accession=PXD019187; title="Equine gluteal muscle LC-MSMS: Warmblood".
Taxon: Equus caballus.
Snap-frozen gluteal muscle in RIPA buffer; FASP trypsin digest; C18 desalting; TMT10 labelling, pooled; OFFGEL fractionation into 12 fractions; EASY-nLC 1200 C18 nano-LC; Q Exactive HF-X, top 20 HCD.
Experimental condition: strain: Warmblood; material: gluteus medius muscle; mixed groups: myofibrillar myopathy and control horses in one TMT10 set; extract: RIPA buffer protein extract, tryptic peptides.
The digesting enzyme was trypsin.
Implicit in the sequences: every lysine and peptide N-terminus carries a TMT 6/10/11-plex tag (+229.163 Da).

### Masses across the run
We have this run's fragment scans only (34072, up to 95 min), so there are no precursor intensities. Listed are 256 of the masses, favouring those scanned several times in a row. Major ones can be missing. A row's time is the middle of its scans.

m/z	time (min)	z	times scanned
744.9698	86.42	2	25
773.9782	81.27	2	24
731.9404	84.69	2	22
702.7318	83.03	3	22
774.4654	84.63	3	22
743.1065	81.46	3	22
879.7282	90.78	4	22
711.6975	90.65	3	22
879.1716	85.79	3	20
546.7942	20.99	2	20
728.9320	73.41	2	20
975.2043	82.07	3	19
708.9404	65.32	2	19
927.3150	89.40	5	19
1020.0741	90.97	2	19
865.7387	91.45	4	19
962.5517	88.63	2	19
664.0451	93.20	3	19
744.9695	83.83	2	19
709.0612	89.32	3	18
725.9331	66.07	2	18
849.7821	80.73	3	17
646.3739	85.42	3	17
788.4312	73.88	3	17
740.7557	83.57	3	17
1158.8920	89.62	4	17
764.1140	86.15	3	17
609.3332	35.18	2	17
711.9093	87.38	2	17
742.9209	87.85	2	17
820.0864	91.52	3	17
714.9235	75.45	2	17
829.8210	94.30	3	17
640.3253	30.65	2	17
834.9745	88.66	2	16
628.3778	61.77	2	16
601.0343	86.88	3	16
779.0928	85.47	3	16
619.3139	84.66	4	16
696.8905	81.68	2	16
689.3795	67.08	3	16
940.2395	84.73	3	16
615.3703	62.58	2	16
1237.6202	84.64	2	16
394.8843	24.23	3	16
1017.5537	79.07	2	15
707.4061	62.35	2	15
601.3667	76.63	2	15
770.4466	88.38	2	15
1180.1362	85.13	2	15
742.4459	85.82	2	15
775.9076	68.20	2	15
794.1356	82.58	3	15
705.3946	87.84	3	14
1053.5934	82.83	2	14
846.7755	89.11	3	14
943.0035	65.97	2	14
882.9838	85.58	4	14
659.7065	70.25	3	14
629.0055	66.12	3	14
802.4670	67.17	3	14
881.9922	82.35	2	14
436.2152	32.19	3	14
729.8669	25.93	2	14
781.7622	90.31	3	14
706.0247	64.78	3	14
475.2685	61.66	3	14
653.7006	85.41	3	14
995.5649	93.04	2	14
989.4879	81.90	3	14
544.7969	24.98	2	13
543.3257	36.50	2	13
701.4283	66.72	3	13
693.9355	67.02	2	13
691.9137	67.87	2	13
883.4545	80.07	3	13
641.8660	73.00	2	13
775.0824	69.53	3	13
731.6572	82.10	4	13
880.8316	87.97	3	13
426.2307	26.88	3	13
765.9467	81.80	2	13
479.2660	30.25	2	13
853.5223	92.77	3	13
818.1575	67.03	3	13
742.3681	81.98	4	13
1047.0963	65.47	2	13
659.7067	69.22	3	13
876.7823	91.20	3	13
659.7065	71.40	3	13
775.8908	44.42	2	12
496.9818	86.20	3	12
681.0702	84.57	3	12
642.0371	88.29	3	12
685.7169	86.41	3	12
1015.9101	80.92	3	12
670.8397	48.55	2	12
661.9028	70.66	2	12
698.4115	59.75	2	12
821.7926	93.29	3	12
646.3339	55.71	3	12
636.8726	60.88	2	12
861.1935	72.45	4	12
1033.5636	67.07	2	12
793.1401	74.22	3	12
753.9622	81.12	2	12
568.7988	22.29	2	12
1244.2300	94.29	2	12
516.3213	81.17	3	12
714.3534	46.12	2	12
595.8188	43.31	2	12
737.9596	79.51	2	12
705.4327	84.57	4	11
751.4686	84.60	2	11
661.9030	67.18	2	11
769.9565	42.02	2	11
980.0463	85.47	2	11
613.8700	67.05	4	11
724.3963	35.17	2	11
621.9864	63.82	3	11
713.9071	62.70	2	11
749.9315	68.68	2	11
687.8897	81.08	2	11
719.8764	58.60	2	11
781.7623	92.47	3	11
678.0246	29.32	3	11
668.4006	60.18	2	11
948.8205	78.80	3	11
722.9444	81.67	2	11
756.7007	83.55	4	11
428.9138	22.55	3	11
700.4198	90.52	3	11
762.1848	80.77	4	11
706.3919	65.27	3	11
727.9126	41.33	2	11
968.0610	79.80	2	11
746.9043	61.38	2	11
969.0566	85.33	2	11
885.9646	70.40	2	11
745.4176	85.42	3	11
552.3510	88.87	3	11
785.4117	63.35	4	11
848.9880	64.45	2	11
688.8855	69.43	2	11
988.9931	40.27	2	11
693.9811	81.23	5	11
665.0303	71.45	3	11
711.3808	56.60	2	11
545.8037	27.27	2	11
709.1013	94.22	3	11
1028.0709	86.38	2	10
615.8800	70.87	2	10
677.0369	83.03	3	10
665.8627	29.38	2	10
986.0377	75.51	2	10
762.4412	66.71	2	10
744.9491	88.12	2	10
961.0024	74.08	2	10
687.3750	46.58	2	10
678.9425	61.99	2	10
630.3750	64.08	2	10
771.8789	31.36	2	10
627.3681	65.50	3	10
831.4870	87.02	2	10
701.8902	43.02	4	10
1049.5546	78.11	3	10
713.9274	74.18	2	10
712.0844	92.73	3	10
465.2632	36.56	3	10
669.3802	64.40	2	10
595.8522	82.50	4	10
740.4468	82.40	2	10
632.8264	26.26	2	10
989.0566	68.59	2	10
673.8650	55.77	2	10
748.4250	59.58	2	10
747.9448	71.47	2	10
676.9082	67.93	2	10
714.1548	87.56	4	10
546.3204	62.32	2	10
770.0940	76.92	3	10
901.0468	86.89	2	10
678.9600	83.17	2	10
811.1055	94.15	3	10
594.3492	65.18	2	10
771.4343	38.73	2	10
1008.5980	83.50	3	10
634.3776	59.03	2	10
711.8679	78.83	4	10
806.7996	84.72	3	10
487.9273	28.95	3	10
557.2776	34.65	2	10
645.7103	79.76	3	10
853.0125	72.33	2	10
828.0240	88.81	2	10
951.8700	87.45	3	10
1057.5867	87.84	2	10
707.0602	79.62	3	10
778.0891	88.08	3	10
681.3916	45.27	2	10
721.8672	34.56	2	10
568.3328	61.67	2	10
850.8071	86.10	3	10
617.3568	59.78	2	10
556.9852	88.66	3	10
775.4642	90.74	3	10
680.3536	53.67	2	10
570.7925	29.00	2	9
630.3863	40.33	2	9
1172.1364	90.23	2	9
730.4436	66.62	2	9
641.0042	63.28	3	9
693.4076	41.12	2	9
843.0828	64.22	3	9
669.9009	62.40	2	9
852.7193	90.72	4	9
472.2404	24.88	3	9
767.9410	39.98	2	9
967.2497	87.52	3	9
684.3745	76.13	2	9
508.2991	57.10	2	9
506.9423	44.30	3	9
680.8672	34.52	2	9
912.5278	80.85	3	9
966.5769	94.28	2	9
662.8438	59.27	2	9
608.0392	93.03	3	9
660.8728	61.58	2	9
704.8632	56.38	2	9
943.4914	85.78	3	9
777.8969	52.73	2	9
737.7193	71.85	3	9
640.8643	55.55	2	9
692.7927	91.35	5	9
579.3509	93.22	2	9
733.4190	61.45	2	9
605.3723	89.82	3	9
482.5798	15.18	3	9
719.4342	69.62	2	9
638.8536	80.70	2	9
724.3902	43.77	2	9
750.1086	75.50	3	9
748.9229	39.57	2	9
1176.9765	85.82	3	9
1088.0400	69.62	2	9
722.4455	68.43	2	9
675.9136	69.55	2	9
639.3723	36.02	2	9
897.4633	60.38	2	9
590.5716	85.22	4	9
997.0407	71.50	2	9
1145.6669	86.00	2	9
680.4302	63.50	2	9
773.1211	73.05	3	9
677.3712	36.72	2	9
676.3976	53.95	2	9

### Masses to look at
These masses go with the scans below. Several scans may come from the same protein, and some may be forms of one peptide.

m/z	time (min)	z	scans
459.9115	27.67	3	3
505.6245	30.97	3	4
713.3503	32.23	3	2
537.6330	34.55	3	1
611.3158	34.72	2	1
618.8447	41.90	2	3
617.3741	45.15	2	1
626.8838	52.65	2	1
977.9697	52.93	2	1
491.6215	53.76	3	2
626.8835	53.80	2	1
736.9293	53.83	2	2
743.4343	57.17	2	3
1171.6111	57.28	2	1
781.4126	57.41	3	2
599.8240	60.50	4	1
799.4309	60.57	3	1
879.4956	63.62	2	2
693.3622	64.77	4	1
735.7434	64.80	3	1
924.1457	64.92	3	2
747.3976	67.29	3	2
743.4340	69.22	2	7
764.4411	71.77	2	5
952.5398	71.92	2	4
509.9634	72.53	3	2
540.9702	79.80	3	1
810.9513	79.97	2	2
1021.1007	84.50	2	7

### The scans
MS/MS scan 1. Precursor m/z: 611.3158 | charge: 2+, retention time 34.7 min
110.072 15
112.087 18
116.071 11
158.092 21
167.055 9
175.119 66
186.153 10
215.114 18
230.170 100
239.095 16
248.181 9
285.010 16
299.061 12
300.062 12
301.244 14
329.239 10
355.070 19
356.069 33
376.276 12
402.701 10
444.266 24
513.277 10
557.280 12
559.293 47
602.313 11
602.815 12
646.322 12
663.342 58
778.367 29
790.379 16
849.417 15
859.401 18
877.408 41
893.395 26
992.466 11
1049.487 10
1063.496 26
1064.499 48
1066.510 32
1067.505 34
Putative IDs:
1. VDDSSGSIGR, probability 99%
From: Glycine--tRNA ligase (GARS1, F7CMB4)
Peak identities: 175.119 is y1+; 663.342 is y7+; 778.367 is y8+; 893.395 is y9+; 329.239 is b1+; 444.266 is b2+; 559.293 is b3+; 646.322 is b4+; 790.379 is b6+; 877.408 is b7+; 158.092 is y1-NH3+; 215.114 is y2-NH3+; 859.401 is b7-H2O+; 301.244 is a1+; 849.417 is a7+; 602.313 is prec-H2O++; 112.087 is imm. R-NH3; 230.170 is tag ion; 602.815 is prec-H2O++ isotope

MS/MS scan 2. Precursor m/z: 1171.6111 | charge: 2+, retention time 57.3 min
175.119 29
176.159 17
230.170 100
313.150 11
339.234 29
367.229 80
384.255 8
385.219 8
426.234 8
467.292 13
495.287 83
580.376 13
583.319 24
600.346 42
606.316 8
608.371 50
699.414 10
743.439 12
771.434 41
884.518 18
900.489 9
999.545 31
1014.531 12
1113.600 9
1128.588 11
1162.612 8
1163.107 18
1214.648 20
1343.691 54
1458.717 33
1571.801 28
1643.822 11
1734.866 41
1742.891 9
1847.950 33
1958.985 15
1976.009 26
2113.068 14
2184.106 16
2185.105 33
Putative IDs:
1. HQLYIDETVNSNVPTNIR, probability 99%
From: Fibrinogen beta chain (FGB, F6PH38)
Peak identities: 175.119 is y1+; 600.346 is y5+; 699.414 is y6+; 900.489 is y8+; 1014.531 is y9+; 1113.600 is y10+; 1214.648 is y11+; 1343.691 is y12+; 1458.717 is y13+; 1571.801 is y14+; 1734.866 is y15+; 1847.950 is y16+; 1976.009 is y17+; 367.229 is b1+; 495.287 is b2+; 608.371 is b3+; 771.434 is b4+; 884.518 is b5+; 999.545 is b6+; 1128.588 is b7+; 1643.822 is b12+; 1742.891 is b13+; 385.219 is y3-NH3+; 583.319 is y5-NH3+; 1958.985 is y17-NH3+; 339.234 is a1+; 467.292 is a2+; 580.376 is a3+; 743.439 is a4+; 1162.612 is prec-H2O++; 1163.107 is prec-NH3++; 313.150 is int. PTN; 426.234 is int. PTNI; 230.170 is tag ion

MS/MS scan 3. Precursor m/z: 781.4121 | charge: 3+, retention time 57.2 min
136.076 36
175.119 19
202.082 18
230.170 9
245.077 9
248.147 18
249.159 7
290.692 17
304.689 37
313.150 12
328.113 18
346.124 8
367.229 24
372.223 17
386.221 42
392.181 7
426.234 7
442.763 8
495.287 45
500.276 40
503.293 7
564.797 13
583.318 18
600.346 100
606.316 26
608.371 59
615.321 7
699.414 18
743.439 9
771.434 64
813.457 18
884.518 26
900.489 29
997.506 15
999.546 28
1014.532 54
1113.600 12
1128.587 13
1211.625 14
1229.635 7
Same neutral mass as scan 2, in a different charge state and at about the same time. Shared peaks include that scan's b6+, b7+, y1+, y5+, y6+, y8+, y9+ and y10+.
Putative IDs:
1. HQLYIDETVNSNVPTNIR, probability 99%
From: Fibrinogen beta chain (FGB, F6PH38)
Peak identities: 175.119 is y1+; 503.293 is y4+; 600.346 is y5+; 699.414 is y6+; 813.457 is y7+; 900.489 is y8+; 1014.532 is y9+; 1113.600 is y10+; 367.229 is b1+; 495.287 is b2+; 248.147 is b2++; 608.371 is b3+; 304.689 is b3++; 771.434 is b4+; 386.221 is b4++; 884.518 is b5+; 442.763 is b5++; 999.546 is b6+; 500.276 is b6++; 1128.587 is b7+; 564.797 is b7++; 1229.635 is b8+; 615.321 is b8++; 583.318 is y5-NH3+; 997.506 is y9-NH3+; 1211.625 is b8-H2O+; 606.316 is b8-H2O++; 743.439 is a4+; 202.082 is int. NS; 245.077 is int. DE; 313.150 is int. PTN; 328.113 is int. DET-H2O; 346.124 is int. DET; 392.181 is int. YID; 426.234 is int. PTNI; 136.076 is imm. Y; 230.170 is tag ion

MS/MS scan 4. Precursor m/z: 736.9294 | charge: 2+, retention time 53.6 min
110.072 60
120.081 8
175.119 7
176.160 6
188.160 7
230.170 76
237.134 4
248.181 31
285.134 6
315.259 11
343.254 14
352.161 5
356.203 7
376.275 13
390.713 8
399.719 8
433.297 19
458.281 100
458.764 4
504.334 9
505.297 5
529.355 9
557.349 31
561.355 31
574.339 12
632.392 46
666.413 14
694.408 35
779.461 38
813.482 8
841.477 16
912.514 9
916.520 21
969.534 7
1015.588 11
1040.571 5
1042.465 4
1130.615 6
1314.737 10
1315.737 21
Putative IDs:
1. LDVHFAGAGK, probability 99%
From: Filamin C (FLNC, A0A3Q2HZB0)
Peak identities: 376.275 is y1+; 433.297 is y2+; 504.334 is y3+; 561.355 is y4+; 632.392 is y5+; 779.461 is y6+; 916.520 is y7+; 458.764 is y7++; 1015.588 is y8+; 1130.615 is y9+; 343.254 is b1+; 458.281 is b2+; 557.349 is b3+; 694.408 is b4+; 841.477 is b5+; 912.514 is b6+; 969.534 is b7+; 1040.571 is b8+; 315.259 is a1+; 529.355 is a3+; 666.413 is a4+; 813.482 is a5+; 237.134 is int. VH; 285.134 is int. HF; 352.161 is int. DVH; 110.072 is imm. H; 120.081 is imm. F; 230.170 is tag ion

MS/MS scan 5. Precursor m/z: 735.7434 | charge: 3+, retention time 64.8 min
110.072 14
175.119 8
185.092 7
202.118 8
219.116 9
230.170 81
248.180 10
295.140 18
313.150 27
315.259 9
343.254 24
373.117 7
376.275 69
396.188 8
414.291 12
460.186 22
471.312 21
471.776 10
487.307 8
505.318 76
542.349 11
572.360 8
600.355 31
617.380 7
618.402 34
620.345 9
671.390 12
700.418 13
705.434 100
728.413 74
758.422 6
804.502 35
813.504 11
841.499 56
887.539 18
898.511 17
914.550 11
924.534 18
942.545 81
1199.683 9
Putative IDs:
1. LQEQLTPSQM(+15.99)VSLEK, probability 99%
From: Transcription factor A, mitochondrial (TFAM, A0A3Q2H4F5)
Peak identities: 376.275 is y1+; 505.318 is y2+; 618.402 is y3+; 705.434 is y4+; 804.502 is y5+; 343.254 is b1+; 471.312 is b2+; 600.355 is b3+; 728.413 is b4+; 841.499 is b5+; 942.545 is b6+; 487.307 is y2-H2O+; 887.539 is y6-CH4SO+; 1199.683 is y9-CH4SO+; 924.534 is b6-H2O+; 315.259 is a1+; 572.360 is a3+; 700.418 is a4+; 813.504 is a5+; 914.550 is a6+; 185.092 is int. PS; 295.140 is int. PSQ-H2O; 313.150 is int. PSQ; 460.186 is int. PSQM(+15.99); 230.170 is tag ion

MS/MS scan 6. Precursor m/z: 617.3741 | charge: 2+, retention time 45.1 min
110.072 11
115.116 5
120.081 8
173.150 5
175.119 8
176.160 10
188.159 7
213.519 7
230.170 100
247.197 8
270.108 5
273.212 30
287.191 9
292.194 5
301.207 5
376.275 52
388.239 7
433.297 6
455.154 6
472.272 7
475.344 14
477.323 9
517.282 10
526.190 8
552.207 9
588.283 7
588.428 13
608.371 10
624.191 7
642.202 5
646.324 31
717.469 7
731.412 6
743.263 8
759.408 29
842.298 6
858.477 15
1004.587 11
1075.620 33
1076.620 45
Putative IDs:
1. GTEELVK, probability 99%
From: Filamin C (FLNC, A0A3Q2HZB0)
Peak identities: 376.275 is y1+; 475.344 is y2+; 588.428 is y3+; 717.469 is y4+; 287.191 is b1+; 388.239 is b2+; 517.282 is b3+; 646.324 is b4+; 759.408 is b5+; 858.477 is b6+; 731.412 is a5+; 608.371 is prec-H2O++; 230.170 is tag ion

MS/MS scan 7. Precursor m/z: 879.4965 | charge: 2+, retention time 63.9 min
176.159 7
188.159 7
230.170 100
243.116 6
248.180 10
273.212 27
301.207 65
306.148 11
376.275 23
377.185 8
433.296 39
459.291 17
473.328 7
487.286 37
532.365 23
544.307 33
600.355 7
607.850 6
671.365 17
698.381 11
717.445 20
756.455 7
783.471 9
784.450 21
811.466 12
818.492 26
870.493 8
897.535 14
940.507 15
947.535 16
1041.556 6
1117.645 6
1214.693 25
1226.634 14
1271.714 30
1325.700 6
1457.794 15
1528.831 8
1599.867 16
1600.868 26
Putative IDs:
1. AWGPGLETGQVGK, probability 99%
From: Filamin C (FLNC, A0A3Q2HZB0)
Peak identities: 376.275 is y1+; 433.296 is y2+; 532.365 is y3+; 717.445 is y5+; 818.492 is y6+; 947.535 is y7+; 1117.645 is y9+; 1214.693 is y10+; 607.850 is y10++; 1271.714 is y11+; 1457.794 is y12+; 301.207 is b1+; 487.286 is b2+; 544.307 is b3+; 698.381 is b5+; 811.466 is b6+; 940.507 is b7+; 1041.556 is b8+; 1226.634 is b10+; 1325.700 is b11+; 273.212 is a1+; 459.291 is a2+; 783.471 is a6+; 870.493 is prec-H2O++; 230.170 is tag ion

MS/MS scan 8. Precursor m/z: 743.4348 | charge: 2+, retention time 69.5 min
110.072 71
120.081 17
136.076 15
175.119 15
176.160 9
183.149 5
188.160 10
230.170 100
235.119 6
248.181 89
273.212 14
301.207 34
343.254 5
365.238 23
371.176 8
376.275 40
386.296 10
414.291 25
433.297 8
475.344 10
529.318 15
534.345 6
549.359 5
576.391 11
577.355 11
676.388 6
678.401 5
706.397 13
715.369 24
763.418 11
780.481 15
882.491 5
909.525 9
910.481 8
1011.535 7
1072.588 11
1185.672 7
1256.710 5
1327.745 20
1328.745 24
Putative IDs:
1. ALYEGFTVK, probability 99%
From: Fibrinogen beta chain (FGB, F6PH38)
Peak identities: 376.275 is y1+; 475.344 is y2+; 576.391 is y3+; 780.481 is y5+; 909.525 is y6+; 1072.588 is y7+; 1185.672 is y8+; 301.207 is b1+; 414.291 is b2+; 577.355 is b3+; 706.397 is b4+; 763.418 is b5+; 910.481 is b6+; 1011.535 is b7+; 273.212 is a1+; 386.296 is a2+; 549.359 is a3+; 678.401 is a4+; 882.491 is a6+; 120.081 is imm. F; 136.076 is imm. Y; 230.170 is tag ion

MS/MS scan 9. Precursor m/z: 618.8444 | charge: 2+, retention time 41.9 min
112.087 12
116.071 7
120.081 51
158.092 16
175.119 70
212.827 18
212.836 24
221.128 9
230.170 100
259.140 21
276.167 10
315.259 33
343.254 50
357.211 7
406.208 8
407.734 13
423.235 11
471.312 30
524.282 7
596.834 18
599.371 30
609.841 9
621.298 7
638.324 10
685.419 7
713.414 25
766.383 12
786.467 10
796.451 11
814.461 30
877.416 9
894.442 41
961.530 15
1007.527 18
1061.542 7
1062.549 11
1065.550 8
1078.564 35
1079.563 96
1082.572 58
Putative IDs:
1. IQQNTFTR, probability 99%
From: Filamin C (FLNC, A0A3Q2HZB0)
Peak identities: 175.119 is y1+; 276.167 is y2+; 423.235 is y3+; 524.282 is y4+; 638.324 is y5+; 766.383 is y6+; 894.442 is y7+; 343.254 is b1+; 471.312 is b2+; 599.371 is b3+; 713.414 is b4+; 814.461 is b5+; 961.530 is b6+; 158.092 is y1-NH3+; 259.140 is y2-NH3+; 406.208 is y3-NH3+; 621.298 is y5-NH3+; 877.416 is y7-NH3+; 796.451 is b5-H2O+; 315.259 is a1+; 685.419 is a4+; 786.467 is a5+; 609.841 is prec-H2O++; 112.087 is imm. R-NH3; 120.081 is imm. F; 230.170 is tag ion

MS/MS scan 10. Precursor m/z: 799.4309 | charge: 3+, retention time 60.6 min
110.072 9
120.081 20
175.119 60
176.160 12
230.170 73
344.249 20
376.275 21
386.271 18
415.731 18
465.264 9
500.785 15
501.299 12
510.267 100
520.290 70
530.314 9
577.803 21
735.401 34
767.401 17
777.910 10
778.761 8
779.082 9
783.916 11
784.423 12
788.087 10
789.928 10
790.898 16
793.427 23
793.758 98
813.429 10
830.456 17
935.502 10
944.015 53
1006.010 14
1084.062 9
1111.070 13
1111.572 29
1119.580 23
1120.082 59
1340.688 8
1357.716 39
Putative IDs:
1. RDTVEVALEDKGDSTFR, probability 99%
From: Filamin C (FLNC, A0A3Q2HZB0)
Peak identities: 175.119 is y1+; 510.267 is y4+; 520.290 is y7++; 577.803 is y8++; 783.916 is y12++; 1006.010 is y16++; 386.271 is b1+; 501.299 is b2+; 830.456 is b5+; 415.731 is b5++; 465.264 is b6++; 500.785 is b7++; 1357.716 is b10+; 944.015 is b13++; 813.429 is b5-NH3+; 1340.688 is b10-NH3+; 935.502 is b13-NH3++; 793.427 is prec-H2O+++; 793.758 is prec-NH3+++; 530.314 is int. DKG; 120.081 is imm. F; 230.170 is tag ion; 784.423 is y12++ isotope

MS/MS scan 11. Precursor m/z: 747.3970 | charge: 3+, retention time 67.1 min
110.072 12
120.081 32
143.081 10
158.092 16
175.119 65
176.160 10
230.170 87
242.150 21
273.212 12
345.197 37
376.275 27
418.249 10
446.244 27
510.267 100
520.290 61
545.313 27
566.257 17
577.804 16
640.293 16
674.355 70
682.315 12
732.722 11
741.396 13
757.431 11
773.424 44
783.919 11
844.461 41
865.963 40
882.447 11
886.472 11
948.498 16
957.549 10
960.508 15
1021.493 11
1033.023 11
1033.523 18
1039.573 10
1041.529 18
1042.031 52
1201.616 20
Relative to scan 10, the neutral mass is about 156.10 Da lighter. Shared peaks include scan 10's y1+, y4+, y7++, y8++ and y12++. Moved by the same mass, divided by the ion's charge: scan 10's b2+ to 345.197 (b1+ here), b5+ to 674.355 (b4+ here), b10+ to 1201.616 (b9+ here), b13++ to 865.963 (b12++ here).
Putative IDs:
1. DTVEVALEDKGDSTFR, probability 99%
From: Filamin C (FLNC, A0A3Q2HZB0)
Peak identities: 175.119 is y1+; 510.267 is y4+; 682.315 is y6+; 1039.573 is y7+; 520.290 is y7++; 577.804 is y8++; 783.919 is y12++; 948.498 is y15++; 345.197 is b1+; 446.244 is b2+; 545.313 is b3+; 674.355 is b4+; 773.424 is b5+; 844.461 is b6+; 957.549 is b7+; 1201.616 is b9+; 865.963 is b12++; 158.092 is y1-NH3+; 418.249 is a2+; 741.396 is prec-H2O+++; 120.081 is imm. F; 230.170 is tag ion

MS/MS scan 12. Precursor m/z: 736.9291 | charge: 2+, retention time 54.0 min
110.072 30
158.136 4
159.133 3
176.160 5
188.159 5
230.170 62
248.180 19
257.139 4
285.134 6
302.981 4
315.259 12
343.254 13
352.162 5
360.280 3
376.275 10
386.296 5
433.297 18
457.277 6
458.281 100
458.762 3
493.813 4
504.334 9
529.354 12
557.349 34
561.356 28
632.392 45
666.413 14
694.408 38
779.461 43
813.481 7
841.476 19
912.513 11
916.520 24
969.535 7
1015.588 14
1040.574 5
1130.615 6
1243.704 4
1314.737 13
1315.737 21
The same precursor as scan 4 and at about the same time. Shared peaks include that scan's y3+, y4+, y5+, y6+, y7+, y7++, y8+ and y9+.
Putative IDs:
1. LDVHFAGAGK, probability 99%
From: Filamin C (FLNC, A0A3Q2HZB0)
Peak identities: 376.275 is y1+; 433.297 is y2+; 504.334 is y3+; 561.356 is y4+; 632.392 is y5+; 779.461 is y6+; 916.520 is y7+; 458.762 is y7++; 1015.588 is y8+; 1130.615 is y9+; 343.254 is b1+; 458.281 is b2+; 557.349 is b3+; 694.408 is b4+; 841.476 is b5+; 912.513 is b6+; 969.535 is b7+; 1040.574 is b8+; 315.259 is a1+; 529.354 is a3+; 666.413 is a4+; 813.481 is a5+; 257.139 is int. HF-CO; 285.134 is int. HF; 352.162 is int. DVH; 110.072 is imm. H; 230.170 is tag ion

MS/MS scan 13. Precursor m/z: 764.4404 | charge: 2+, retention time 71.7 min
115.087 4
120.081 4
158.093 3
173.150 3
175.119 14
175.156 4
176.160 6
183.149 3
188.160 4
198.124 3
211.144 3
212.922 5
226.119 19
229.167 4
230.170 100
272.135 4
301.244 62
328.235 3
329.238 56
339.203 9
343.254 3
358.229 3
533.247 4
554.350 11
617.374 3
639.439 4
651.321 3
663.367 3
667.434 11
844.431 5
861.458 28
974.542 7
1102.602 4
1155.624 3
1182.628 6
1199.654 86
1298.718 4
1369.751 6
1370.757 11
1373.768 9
Putative IDs:
1. VPQLPITNFNR, probability 99%
From: Filamin C (FLNC, A0A3Q2HZB0)
Peak identities: 175.119 is y1+; 651.321 is y5+; 861.458 is y7+; 974.542 is y8+; 1102.602 is y9+; 1199.654 is y10+; 329.238 is b1+; 554.350 is b3+; 667.434 is b4+; 158.093 is y1-NH3+; 272.135 is y2-NH3+; 533.247 is y4-NH3+; 844.431 is y7-NH3+; 1182.628 is y10-NH3+; 301.244 is a1+; 639.439 is a4+; 183.149 is int. LP-CO; 198.124 is int. PQ-CO; 211.144 is int. LP; 226.119 is int. PQ; 339.203 is int. PQL; 120.081 is imm. F; 230.170 is tag ion

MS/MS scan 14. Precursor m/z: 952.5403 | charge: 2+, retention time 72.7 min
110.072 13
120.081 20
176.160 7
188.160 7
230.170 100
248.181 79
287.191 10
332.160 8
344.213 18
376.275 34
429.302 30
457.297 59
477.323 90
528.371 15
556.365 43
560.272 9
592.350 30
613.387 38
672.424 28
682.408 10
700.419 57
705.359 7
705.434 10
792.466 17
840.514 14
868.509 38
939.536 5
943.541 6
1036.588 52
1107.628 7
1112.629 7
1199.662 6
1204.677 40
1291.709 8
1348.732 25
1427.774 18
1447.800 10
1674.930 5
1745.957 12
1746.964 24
Putative IDs:
1. GGLVGSPAPFSIDTK, probability 99%
From: Filamin C (FLNC, A0A3Q2HZB0)
Peak identities: 376.275 is y1+; 477.323 is y2+; 592.350 is y3+; 705.434 is y4+; 792.466 is y5+; 939.536 is y6+; 1036.588 is y7+; 1107.628 is y8+; 1204.677 is y9+; 1291.709 is y10+; 1348.732 is y11+; 1447.800 is y12+; 287.191 is b1+; 344.213 is b2+; 457.297 is b3+; 556.365 is b4+; 613.387 is b5+; 700.419 is b6+; 868.509 is b8+; 1112.629 is b10+; 1199.662 is b11+; 1427.774 is b13+; 682.408 is b6-H2O+; 429.302 is a3+; 528.371 is a4+; 672.424 is a6+; 840.514 is a8+; 943.541 is prec-H2O++; 332.160 is int. PFS; 560.272 is int. PFSID; 120.081 is imm. F; 230.170 is tag ion

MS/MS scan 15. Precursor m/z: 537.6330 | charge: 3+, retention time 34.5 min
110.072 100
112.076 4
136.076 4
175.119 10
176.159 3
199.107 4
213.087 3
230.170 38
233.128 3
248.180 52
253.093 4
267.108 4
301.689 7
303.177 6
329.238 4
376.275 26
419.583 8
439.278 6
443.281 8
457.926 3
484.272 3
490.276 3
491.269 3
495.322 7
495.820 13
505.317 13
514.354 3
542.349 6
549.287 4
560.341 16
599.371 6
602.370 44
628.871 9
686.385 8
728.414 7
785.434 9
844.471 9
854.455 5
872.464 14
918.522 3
Putative IDs:
1. VNVGEGSHPEK, probability 99%
From: Filamin C (FLNC, A0A3Q2HZB0)
Peak identities: 376.275 is y1+; 505.317 is y2+; 602.370 is y3+; 301.689 is y3++; 329.238 is b1+; 443.281 is b2+; 542.349 is b3+; 599.371 is b4+; 728.414 is b5+; 785.434 is b6+; 872.464 is b7+; 854.455 is b7-H2O+; 514.354 is a3+; 844.471 is a7+; 110.072 is imm. H; 230.170 is tag ion

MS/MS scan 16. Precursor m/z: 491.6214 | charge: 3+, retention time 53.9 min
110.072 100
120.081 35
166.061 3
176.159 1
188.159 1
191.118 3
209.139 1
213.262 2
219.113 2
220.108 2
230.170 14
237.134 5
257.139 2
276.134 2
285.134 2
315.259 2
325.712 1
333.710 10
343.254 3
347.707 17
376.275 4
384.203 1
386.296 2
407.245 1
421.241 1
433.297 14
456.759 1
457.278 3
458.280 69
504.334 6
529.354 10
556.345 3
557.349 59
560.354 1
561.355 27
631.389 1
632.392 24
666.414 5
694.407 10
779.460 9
Same neutral mass as scan 12, at another charge and at about the same time. Recurring here: that scan's b3+, b4+, y1+, y2+, y3+, y4+, y5+ and y6+.
Putative IDs:
1. LDVHFAGAGK, probability 99%
From: Filamin C (FLNC, A0A3Q2HZB0)
Peak identities: 376.275 is y1+; 433.297 is y2+; 504.334 is y3+; 561.355 is y4+; 632.392 is y5+; 779.460 is y6+; 343.254 is b1+; 458.280 is b2+; 557.349 is b3+; 694.407 is b4+; 347.707 is b4++; 421.241 is b5++; 456.759 is b6++; 315.259 is a1+; 529.354 is a3+; 666.414 is a4+; 191.118 is int. FA-CO; 209.139 is int. VH-CO; 219.113 is int. FA; 237.134 is int. VH; 257.139 is int. HF-CO; 276.134 is int. FAG; 285.134 is int. HF; 384.203 is int. VHF; 110.072 is imm. H; 120.081 is imm. F; 230.170 is tag ion

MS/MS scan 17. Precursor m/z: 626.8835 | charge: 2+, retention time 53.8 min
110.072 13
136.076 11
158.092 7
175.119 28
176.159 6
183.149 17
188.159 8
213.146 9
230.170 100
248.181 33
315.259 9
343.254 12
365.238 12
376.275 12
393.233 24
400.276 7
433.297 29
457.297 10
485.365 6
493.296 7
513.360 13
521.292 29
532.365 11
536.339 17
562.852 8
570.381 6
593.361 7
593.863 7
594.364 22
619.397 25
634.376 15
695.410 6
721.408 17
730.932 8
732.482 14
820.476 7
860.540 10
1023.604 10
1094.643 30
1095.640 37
Putative IDs:
1. YQLSVGK, probability 99%
From: Fibrinogen beta chain (FGB, F6PH38)
Peak identities: 376.275 is y1+; 433.297 is y2+; 532.365 is y3+; 619.397 is y4+; 732.482 is y5+; 860.540 is y6+; 393.233 is b1+; 521.292 is b2+; 634.376 is b3+; 721.408 is b4+; 820.476 is b5+; 365.238 is a1+; 493.296 is a2+; 136.076 is imm. Y; 230.170 is tag ion

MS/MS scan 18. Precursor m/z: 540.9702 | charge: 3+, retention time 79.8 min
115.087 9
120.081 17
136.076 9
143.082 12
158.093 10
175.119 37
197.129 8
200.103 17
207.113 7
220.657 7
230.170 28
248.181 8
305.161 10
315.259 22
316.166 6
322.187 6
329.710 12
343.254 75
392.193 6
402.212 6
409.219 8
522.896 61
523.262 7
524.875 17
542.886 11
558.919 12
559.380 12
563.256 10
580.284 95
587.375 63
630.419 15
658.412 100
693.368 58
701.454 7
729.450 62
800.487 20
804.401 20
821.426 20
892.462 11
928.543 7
Putative IDs:
1. LPFAAAQIGNSFR, probability 99%
From: Glycine--tRNA ligase (GARS1, F7CMB4)
Peak identities: 175.119 is y1+; 322.187 is y2+; 409.219 is y3+; 523.262 is y4+; 580.284 is y5+; 693.368 is y6+; 821.426 is y7+; 892.462 is y8+; 343.254 is b1+; 587.375 is b3+; 658.412 is b4+; 729.450 is b5+; 800.487 is b6+; 928.543 is b7+; 158.093 is y1-NH3+; 305.161 is y2-NH3+; 392.193 is y3-NH3+; 563.256 is y5-NH3+; 804.401 is y7-NH3+; 402.212 is y7-H2O++; 315.259 is a1+; 559.380 is a3+; 630.419 is a4+; 701.454 is a5+; 115.087 is int. AA-CO; 143.082 is int. AA; 200.103 is int. AQ; 316.166 is int. PFA; 120.081 is imm. F; 230.170 is tag ion

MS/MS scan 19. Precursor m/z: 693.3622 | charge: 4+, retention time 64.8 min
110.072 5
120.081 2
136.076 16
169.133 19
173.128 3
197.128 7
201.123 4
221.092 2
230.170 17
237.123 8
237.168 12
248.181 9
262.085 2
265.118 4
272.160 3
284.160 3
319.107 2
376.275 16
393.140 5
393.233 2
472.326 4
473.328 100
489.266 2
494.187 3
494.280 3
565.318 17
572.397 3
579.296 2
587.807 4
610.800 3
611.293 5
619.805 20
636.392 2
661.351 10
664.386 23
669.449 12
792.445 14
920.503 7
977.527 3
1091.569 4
Putative IDs:
1. YTAVQQGNM(+15.99)AVTVTYGGDPVPK, probability 99%
From: Filamin C (FLNC, A0A3Q2HZB0)
Peak identities: 376.275 is y1+; 473.328 is y2+; 237.168 is y2++; 572.397 is y3+; 669.449 is y4+; 393.233 is b1+; 494.280 is b2+; 565.318 is b3+; 664.386 is b4+; 792.445 is b5+; 920.503 is b6+; 977.527 is b7+; 1091.569 is b8+; 636.392 is a4+; 169.133 is int. PV-CO; 173.128 is int. VT-CO; 197.128 is int. PV; 201.123 is int. VT; 221.092 is int. YG; 237.123 is int. TY-CO; 262.085 is int. NM(+15.99); 265.118 is int. TY; 272.160 is int. TAV; 319.107 is int. GNM(+15.99); 393.140 is int. YGGD; 136.076 is imm. Y; 230.170 is tag ion

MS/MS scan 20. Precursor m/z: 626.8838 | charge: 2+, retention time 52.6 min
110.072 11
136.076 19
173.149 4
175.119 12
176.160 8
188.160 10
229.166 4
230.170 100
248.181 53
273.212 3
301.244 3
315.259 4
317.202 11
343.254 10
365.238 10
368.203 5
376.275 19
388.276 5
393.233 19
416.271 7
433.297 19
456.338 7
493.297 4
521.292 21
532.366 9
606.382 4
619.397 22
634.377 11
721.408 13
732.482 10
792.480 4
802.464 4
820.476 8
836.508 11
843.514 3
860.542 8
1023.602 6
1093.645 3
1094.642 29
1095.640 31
Same precursor as scan 17. Recurring here: that scan's b4+, b5+, y1+, y2+, y3+, y4+, y5+ and y6+.
Putative IDs:
1. YQLSVGK, probability 99%
From: Fibrinogen beta chain (FGB, F6PH38)
Peak identities: 376.275 is y1+; 433.297 is y2+; 532.366 is y3+; 619.397 is y4+; 732.482 is y5+; 860.542 is y6+; 393.233 is b1+; 521.292 is b2+; 634.377 is b3+; 721.408 is b4+; 820.476 is b5+; 416.271 is y2-NH3+; 843.514 is y6-NH3+; 802.464 is b5-H2O+; 365.238 is a1+; 493.297 is a2+; 606.382 is a3+; 792.480 is a5+; 136.076 is imm. Y; 230.170 is tag ion

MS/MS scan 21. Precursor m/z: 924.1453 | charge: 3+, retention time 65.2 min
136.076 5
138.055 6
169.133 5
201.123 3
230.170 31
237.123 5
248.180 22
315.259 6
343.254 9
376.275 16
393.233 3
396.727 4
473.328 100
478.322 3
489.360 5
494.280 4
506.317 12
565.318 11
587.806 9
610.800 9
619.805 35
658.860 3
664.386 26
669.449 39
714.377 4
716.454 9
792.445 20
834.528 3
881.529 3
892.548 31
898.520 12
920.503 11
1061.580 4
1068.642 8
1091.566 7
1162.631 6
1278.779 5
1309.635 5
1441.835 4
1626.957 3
The same neutral mass as scan 19, in a different charge state and at about the same time. Shared peaks include scan 19's b3+, b4+, b5+, b6+, b8+, y1+, y2+ and y4+.
Putative IDs:
1. YTAVQQGNM(+15.99)AVTVTYGGDPVPK, probability 99%
From: Filamin C (FLNC, A0A3Q2HZB0)
Peak identities: 376.275 is y1+; 473.328 is y2+; 669.449 is y4+; 898.520 is y7+; 1061.580 is y8+; 1162.631 is y9+; 393.233 is b1+; 494.280 is b2+; 565.318 is b3+; 664.386 is b4+; 792.445 is b5+; 920.503 is b6+; 1091.566 is b8+; 1309.635 is b10+; 201.123 is int. VT; 136.076 is imm. Y; 230.170 is tag ion

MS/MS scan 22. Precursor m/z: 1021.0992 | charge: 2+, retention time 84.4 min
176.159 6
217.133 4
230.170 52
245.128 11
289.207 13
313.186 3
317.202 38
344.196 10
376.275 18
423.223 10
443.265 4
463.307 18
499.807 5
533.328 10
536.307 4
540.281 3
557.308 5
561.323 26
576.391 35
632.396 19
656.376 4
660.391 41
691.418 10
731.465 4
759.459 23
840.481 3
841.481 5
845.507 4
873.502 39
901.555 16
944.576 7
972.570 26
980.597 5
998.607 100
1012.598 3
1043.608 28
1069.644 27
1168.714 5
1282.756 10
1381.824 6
Putative IDs:
1. SPFVVNVAPPLDLSK, probability 99%
From: Filamin C (FLNC, A0A3Q2HZB0)
Peak identities: 376.275 is y1+; 463.307 is y2+; 576.391 is y3+; 691.418 is y4+; 901.555 is y6+; 998.607 is y7+; 499.807 is y7++; 1069.644 is y8+; 1168.714 is y9+; 1282.756 is y10+; 1381.824 is y11+; 317.202 is b1+; 561.323 is b3+; 660.391 is b4+; 759.459 is b5+; 873.502 is b6+; 972.570 is b7+; 1043.608 is b8+; 980.597 is y7-H2O+; 289.207 is a1+; 533.328 is a3+; 632.396 is a4+; 731.465 is a5+; 845.507 is a6+; 944.576 is a7+; 1012.598 is prec-NH3++; 217.133 is int. PF-CO; 245.128 is int. PF; 313.186 is int. VVN; 344.196 is int. PFV; 423.223 is int. PPLD; 443.265 is int. PFVV; 536.307 is int. PPLDL; 557.308 is int. PFVVN; 656.376 is int. PFVVNV; 230.170 is tag ion

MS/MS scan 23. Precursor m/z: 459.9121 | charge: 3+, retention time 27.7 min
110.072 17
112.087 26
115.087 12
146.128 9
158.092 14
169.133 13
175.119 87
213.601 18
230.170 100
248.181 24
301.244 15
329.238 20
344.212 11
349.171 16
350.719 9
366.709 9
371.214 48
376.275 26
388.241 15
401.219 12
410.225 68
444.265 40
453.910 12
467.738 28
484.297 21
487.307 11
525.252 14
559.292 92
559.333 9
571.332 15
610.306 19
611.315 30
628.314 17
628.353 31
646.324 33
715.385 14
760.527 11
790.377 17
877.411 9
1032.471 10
Compared with scan 1, this peptide measures about 156.10 Da heavier. Shared peaks include scan 1's b1+, b2+, b3+, b4+, b6+, b7+ and y1+.
Putative IDs:
1. VDDSSGSIGRR, probability 99%
From: Glycine--tRNA ligase (GARS1, F7CMB4)
Peak identities: 175.119 is y1+; 388.241 is y3+; 366.709 is y7++; 410.225 is y8++; 467.738 is y9++; 525.252 is y10++; 329.238 is b1+; 444.265 is b2+; 559.292 is b3+; 646.324 is b4+; 790.377 is b6+; 877.411 is b7+; 158.092 is y1-NH3+; 371.214 is y3-NH3+; 484.297 is y4-NH3+; 571.332 is y5-NH3+; 628.353 is y6-NH3+; 715.385 is y7-NH3+; 401.219 is y8-H2O++; 1032.471 is y10-NH3+; 628.314 is b4-H2O+; 301.244 is a1+; 453.910 is prec-H2O+++; 112.087 is imm. R-NH3; 230.170 is tag ion

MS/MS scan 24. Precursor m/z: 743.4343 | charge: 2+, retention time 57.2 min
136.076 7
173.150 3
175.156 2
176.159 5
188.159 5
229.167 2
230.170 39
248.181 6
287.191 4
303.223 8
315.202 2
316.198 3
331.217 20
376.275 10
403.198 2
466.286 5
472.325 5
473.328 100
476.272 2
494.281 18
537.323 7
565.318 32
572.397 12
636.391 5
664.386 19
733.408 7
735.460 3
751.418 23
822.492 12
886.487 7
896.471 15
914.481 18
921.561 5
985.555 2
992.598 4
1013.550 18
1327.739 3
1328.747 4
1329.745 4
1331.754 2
Putative IDs:
1. TYAVSYVPK, probability 99%
From: Filamin C (FLNC, A0A3Q2HZB0)
Peak identities: 376.275 is y1+; 473.328 is y2+; 572.397 is y3+; 735.460 is y4+; 822.492 is y5+; 921.561 is y6+; 992.598 is y7+; 331.217 is b1+; 494.281 is b2+; 565.318 is b3+; 664.386 is b4+; 751.418 is b5+; 914.481 is b6+; 1013.550 is b7+; 476.272 is b2-H2O+; 733.408 is b5-H2O+; 896.471 is b6-H2O+; 303.223 is a1+; 466.286 is a2+; 537.323 is a3+; 636.391 is a4+; 886.487 is a6+; 985.555 is a7+; 136.076 is imm. Y; 230.170 is tag ion

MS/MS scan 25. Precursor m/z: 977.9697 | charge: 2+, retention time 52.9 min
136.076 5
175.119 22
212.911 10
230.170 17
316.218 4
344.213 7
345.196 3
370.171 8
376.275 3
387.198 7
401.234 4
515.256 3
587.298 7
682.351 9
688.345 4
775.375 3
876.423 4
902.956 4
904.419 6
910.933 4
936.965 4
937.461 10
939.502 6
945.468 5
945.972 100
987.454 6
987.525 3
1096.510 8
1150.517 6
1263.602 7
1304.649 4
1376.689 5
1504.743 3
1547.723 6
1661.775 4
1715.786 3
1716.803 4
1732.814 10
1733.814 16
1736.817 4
Putative IDs:
1. NGGETSEM(+15.99)YLIQPDR, probability 99%
From: Fibrinogen beta chain (FGB, F6PH38)
Peak identities: 175.119 is y1+; 387.198 is y3+; 515.256 is y4+; 344.213 is b1+; 401.234 is b2+; 587.298 is b4+; 688.345 is b5+; 775.375 is b6+; 904.419 is b7+; 370.171 is y3-NH3+; 987.525 is y8-CH4SO+; 1304.649 is y11-CH4SO+; 1547.723 is y14-CH4SO+; 987.454 is b8-CH4SO+; 1150.517 is b9-CH4SO+; 1263.602 is b10-CH4SO+; 1376.689 is b11-CH4SO+; 1504.743 is b12-CH4SO+; 316.218 is a1+; 876.423 is a7+; 945.972 is prec-CH4SO++; 136.076 is imm. Y; 230.170 is tag ion

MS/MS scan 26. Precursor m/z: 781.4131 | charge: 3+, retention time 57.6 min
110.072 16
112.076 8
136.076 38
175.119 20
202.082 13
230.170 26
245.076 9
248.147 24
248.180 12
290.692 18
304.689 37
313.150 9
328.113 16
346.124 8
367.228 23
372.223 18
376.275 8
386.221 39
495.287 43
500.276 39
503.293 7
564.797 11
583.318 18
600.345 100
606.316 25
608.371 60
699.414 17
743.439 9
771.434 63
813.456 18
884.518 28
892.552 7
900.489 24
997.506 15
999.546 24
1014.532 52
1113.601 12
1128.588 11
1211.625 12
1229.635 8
The same precursor as scan 3 and at about the same time. The peaks in common include that scan's y1+, y4+, y5+, y6+, y7+, y8+, y9+ and y10+.
Putative IDs:
1. HQLYIDETVNSNVPTNIR, probability 99%
From: Fibrinogen beta chain (FGB, F6PH38)
Peak identities: 175.119 is y1+; 503.293 is y4+; 600.345 is y5+; 699.414 is y6+; 813.456 is y7+; 900.489 is y8+; 1014.532 is y9+; 1113.601 is y10+; 367.228 is b1+; 495.287 is b2+; 248.147 is b2++; 608.371 is b3+; 304.689 is b3++; 771.434 is b4+; 386.221 is b4++; 884.518 is b5+; 999.546 is b6+; 500.276 is b6++; 1128.588 is b7+; 564.797 is b7++; 1229.635 is b8+; 583.318 is y5-NH3+; 997.506 is y9-NH3+; 1211.625 is b8-H2O+; 606.316 is b8-H2O++; 743.439 is a4+; 202.082 is int. NS; 245.076 is int. DE; 313.150 is int. PTN; 328.113 is int. DET-H2O; 346.124 is int. DET; 110.072 is imm. H; 136.076 is imm. Y; 230.170 is tag ion

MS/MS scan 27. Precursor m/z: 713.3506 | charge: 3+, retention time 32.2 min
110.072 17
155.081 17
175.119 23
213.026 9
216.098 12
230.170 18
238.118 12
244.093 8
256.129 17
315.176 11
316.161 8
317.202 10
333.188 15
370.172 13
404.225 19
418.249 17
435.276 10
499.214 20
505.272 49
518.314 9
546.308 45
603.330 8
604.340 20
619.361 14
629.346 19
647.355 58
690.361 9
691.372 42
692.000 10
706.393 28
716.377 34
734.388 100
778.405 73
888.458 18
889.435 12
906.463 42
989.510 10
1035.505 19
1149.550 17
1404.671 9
Putative IDs:
1. STQTSPGTNEQSSVTASAR, probability 99%
From: General vesicular transport factor p115 (USO1, A0A3Q2HND6)
Peak identities: 175.119 is y1+; 333.188 is y3+; 404.225 is y4+; 505.272 is y5+; 604.340 is y6+; 691.372 is y7+; 778.405 is y8+; 906.463 is y9+; 1035.505 is y10+; 1149.550 is y11+; 1404.671 is y14+; 317.202 is b1+; 418.249 is b2+; 546.308 is b3+; 647.355 is b4+; 734.388 is b5+; 888.458 is b7+; 989.510 is b8+; 315.176 is y3-H2O+; 316.161 is y3-NH3+; 889.435 is y9-NH3+; 629.346 is b4-H2O+; 716.377 is b5-H2O+; 518.314 is a3+; 619.361 is a4+; 706.393 is a5+; 155.081 is int. PG; 216.098 is int. TN; 238.118 is int. PGT-H2O; 244.093 is int. NE; 256.129 is int. PGT; 370.172 is int. PGTN; 499.214 is int. PGTNE; 230.170 is tag ion

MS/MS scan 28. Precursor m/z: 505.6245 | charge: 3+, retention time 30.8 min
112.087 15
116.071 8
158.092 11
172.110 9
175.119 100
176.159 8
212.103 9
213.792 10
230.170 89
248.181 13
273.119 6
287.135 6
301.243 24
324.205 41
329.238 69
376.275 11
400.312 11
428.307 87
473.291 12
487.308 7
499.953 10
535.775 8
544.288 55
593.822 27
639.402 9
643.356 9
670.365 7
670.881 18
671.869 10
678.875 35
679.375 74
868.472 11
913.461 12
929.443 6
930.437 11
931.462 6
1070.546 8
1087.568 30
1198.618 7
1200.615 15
Putative IDs:
1. VVPNNDKDR, probability 99%
From: Filamin C (FLNC, A0A3Q2HZB0)
Peak identities: 175.119 is y1+; 324.205 is y3++; 1087.568 is y7+; 544.288 is y7++; 593.822 is y8++; 329.238 is b1+; 428.307 is b2+; 639.402 is b4+; 868.472 is b6+; 670.881 is b8++; 158.092 is y1-NH3+; 273.119 is y2-NH3+; 1070.546 is y7-NH3+; 535.775 is y7-NH3++; 301.243 is a1+; 400.312 is a2+; 499.953 is prec-NH3+++; 212.103 is int. PN; 473.291 is int. DK; 913.461 is int. PNNDKD; 112.087 is imm. R-NH3; 230.170 is tag ion

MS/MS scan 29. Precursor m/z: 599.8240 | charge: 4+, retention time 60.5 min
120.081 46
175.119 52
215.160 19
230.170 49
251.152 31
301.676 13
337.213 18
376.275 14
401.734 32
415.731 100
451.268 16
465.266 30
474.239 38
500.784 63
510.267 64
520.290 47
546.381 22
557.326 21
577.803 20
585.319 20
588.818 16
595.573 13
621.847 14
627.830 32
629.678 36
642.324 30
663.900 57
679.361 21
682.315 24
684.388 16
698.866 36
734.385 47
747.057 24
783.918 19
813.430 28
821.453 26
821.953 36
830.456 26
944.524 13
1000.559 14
The same neutral mass as scan 10, in a different charge state and at about the same time. Recurring here: that scan's b5++, b6++, b7++, y1+, y4+, y7++, y8++ and y12++.
Putative IDs:
1. RDTVEVALEDKGDSTFR, probability 99%
From: Filamin C (FLNC, A0A3Q2HZB0)
Peak identities: 175.119 is y1+; 510.267 is y4+; 682.315 is y6+; 520.290 is y7++; 577.803 is y8++; 642.324 is y9++; 698.866 is y10++; 734.385 is y11++; 783.918 is y12++; 251.152 is b2++; 301.676 is b3++; 830.456 is b5+; 415.731 is b5++; 465.266 is b6++; 1000.559 is b7+; 500.784 is b7++; 557.326 is b8++; 621.847 is b9++; 679.361 is b10++; 629.678 is b13+++; 585.319 is b3-NH3+; 684.388 is b4-NH3+; 813.430 is b5-NH3+; 595.573 is prec-NH3++++; 120.081 is imm. F; 230.170 is tag ion

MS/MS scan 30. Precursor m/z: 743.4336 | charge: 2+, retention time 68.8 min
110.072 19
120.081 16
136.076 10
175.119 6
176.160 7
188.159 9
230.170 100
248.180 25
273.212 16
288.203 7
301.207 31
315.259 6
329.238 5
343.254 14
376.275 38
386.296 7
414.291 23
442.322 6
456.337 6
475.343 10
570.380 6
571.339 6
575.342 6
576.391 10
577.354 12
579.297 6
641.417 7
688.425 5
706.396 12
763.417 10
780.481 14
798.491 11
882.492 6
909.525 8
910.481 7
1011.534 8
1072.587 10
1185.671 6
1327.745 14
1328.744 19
Same precursor as scan 8. Recurring here: that scan's b7+, y1+, y2+, y3+, y5+, y6+, y7+ and y8+.
Putative IDs:
1. ALYEGFTVK, probability 99%
From: Fibrinogen beta chain (FGB, F6PH38)
Peak identities: 376.275 is y1+; 475.343 is y2+; 576.391 is y3+; 780.481 is y5+; 909.525 is y6+; 1072.587 is y7+; 1185.671 is y8+; 301.207 is b1+; 414.291 is b2+; 577.354 is b3+; 706.396 is b4+; 763.417 is b5+; 910.481 is b6+; 1011.534 is b7+; 273.212 is a1+; 386.296 is a2+; 882.492 is a6+; 120.081 is imm. F; 136.076 is imm. Y; 230.170 is tag ion

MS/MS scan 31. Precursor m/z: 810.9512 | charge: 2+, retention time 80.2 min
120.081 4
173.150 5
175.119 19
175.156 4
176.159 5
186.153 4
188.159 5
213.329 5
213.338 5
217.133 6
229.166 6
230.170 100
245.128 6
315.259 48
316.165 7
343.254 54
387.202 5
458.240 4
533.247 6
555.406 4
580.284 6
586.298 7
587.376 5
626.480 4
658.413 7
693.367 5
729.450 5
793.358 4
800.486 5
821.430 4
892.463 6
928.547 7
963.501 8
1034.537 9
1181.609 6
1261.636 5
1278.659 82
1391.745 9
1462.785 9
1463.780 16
The same neutral mass as scan 18, in a different charge state and at about the same time. Shared peaks include scan 18's b5+, b6+, b7+, y1+, y5+, y6+, y7+ and y8+.
Putative IDs:
1. LPFAAAQIGNSFR, probability 99%
From: Glycine--tRNA ligase (GARS1, F7CMB4)
Peak identities: 175.119 is y1+; 580.284 is y5+; 693.367 is y6+; 821.430 is y7+; 892.463 is y8+; 963.501 is y9+; 1034.537 is y10+; 1181.609 is y11+; 1278.659 is y12+; 343.254 is b1+; 587.376 is b3+; 658.413 is b4+; 729.450 is b5+; 800.486 is b6+; 928.547 is b7+; 1261.636 is y12-NH3+; 315.259 is a1+; 217.133 is int. PF-CO; 245.128 is int. PF; 316.165 is int. PFA; 387.202 is int. PFAA; 458.240 is int. PFAAA; 586.298 is int. PFAAAQ; 120.081 is imm. F; 230.170 is tag ion

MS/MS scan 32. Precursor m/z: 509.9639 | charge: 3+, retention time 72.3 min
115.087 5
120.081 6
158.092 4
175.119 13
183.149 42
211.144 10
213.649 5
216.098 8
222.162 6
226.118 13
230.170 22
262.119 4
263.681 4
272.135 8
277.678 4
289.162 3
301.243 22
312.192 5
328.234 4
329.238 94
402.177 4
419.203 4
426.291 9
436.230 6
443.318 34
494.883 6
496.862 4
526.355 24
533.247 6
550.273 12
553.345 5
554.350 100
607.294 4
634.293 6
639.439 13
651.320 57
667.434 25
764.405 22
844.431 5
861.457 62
The same neutral mass as scan 13, in a different charge state. Recurring here: that scan's b1+, b3+, b4+, y1+, y5+ and y7+.
Putative IDs:
1. VPQLPITNFNR, probability 99%
From: Filamin C (FLNC, A0A3Q2HZB0)
Peak identities: 175.119 is y1+; 289.162 is y2+; 436.230 is y3+; 550.273 is y4+; 651.320 is y5+; 764.405 is y6+; 861.457 is y7+; 329.238 is b1+; 426.291 is b2+; 554.350 is b3+; 667.434 is b4+; 158.092 is y1-NH3+; 272.135 is y2-NH3+; 419.203 is y3-NH3+; 533.247 is y4-NH3+; 634.293 is y5-NH3+; 844.431 is y7-NH3+; 301.243 is a1+; 526.355 is a3+; 639.439 is a4+; 183.149 is int. LP-CO; 211.144 is int. LP; 216.098 is int. TN; 226.118 is int. PQ; 262.119 is int. NF; 312.192 is int. PIT; 120.081 is imm. F; 230.170 is tag ion

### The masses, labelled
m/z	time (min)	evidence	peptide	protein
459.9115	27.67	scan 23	VDDSSGSIGRR	GARS1
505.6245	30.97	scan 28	VVPNNDKDR	FLNC
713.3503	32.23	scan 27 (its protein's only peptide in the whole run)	STQTSPGTNEQSSVTASAR	USO1 (rests on one peptide)
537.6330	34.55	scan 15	VNVGEGSHPEK	FLNC
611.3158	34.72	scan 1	VDDSSGSIGR	GARS1
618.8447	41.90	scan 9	IQQNTFTR	FLNC
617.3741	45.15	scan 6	GTEELVK	FLNC
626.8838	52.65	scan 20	YQLSVGK	FGB
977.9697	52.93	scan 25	NGGETSEM(+15.99)YLIQPDR	FGB
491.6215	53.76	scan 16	LDVHFAGAGK	FLNC
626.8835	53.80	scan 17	YQLSVGK	FGB
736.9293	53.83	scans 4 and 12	LDVHFAGAGK	FLNC
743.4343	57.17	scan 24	TYAVSYVPK	FLNC
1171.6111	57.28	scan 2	HQLYIDETVNSNVPTNIR	FGB
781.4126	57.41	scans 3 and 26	HQLYIDETVNSNVPTNIR	FGB
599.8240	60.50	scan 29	RDTVEVALEDKGDSTFR	FLNC
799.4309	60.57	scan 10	RDTVEVALEDKGDSTFR	FLNC
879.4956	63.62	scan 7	AWGPGLETGQVGK	FLNC
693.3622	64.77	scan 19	YTAVQQGNM(+15.99)AVTVTYGGDPVPK	FLNC
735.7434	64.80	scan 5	LQEQLTPSQM(+15.99)VSLEK	TFAM
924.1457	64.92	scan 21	YTAVQQGNM(+15.99)AVTVTYGGDPVPK	FLNC
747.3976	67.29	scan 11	DTVEVALEDKGDSTFR	FLNC
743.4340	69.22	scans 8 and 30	ALYEGFTVK	FGB
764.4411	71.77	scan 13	VPQLPITNFNR	FLNC
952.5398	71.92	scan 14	GGLVGSPAPFSIDTK	FLNC
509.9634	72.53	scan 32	VPQLPITNFNR	FLNC
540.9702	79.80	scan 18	LPFAAAQIGNSFR	GARS1
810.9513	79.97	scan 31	LPFAAAQIGNSFR	GARS1
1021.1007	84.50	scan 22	SPFVVNVAPPLDLSK	FLNC

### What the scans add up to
- Scans 1, 18, 23 and 31: 3 peptides of Glycine--tRNA ligase (GARS1, F7CMB4). These scans cover residues 319-331 and 647-657 of its 739 residues.
- Scans 2, 3, 8, 17, 20, 25, 26 and 30: 4 peptides of Fibrinogen beta chain (FGB, F6PH38). These scans cover residues 183-200, 251-265, 358-366 and 372-378 of its 495 residues.
- Scans 4, 6, 7, 9, 10, 11, 12, 13, 14, 15, 16, 19, 21, 22, 24, 28, 29 and 32: 13 peptides of Filamin C (FLNC, A0A3Q2HZB0). These scans cover residues 214-221, 350-360, 503-520, 598-614, 716-722, 774-786, 954-964, 1100-1109, 1130-1166 and 1272-1286 of its 2890 residues.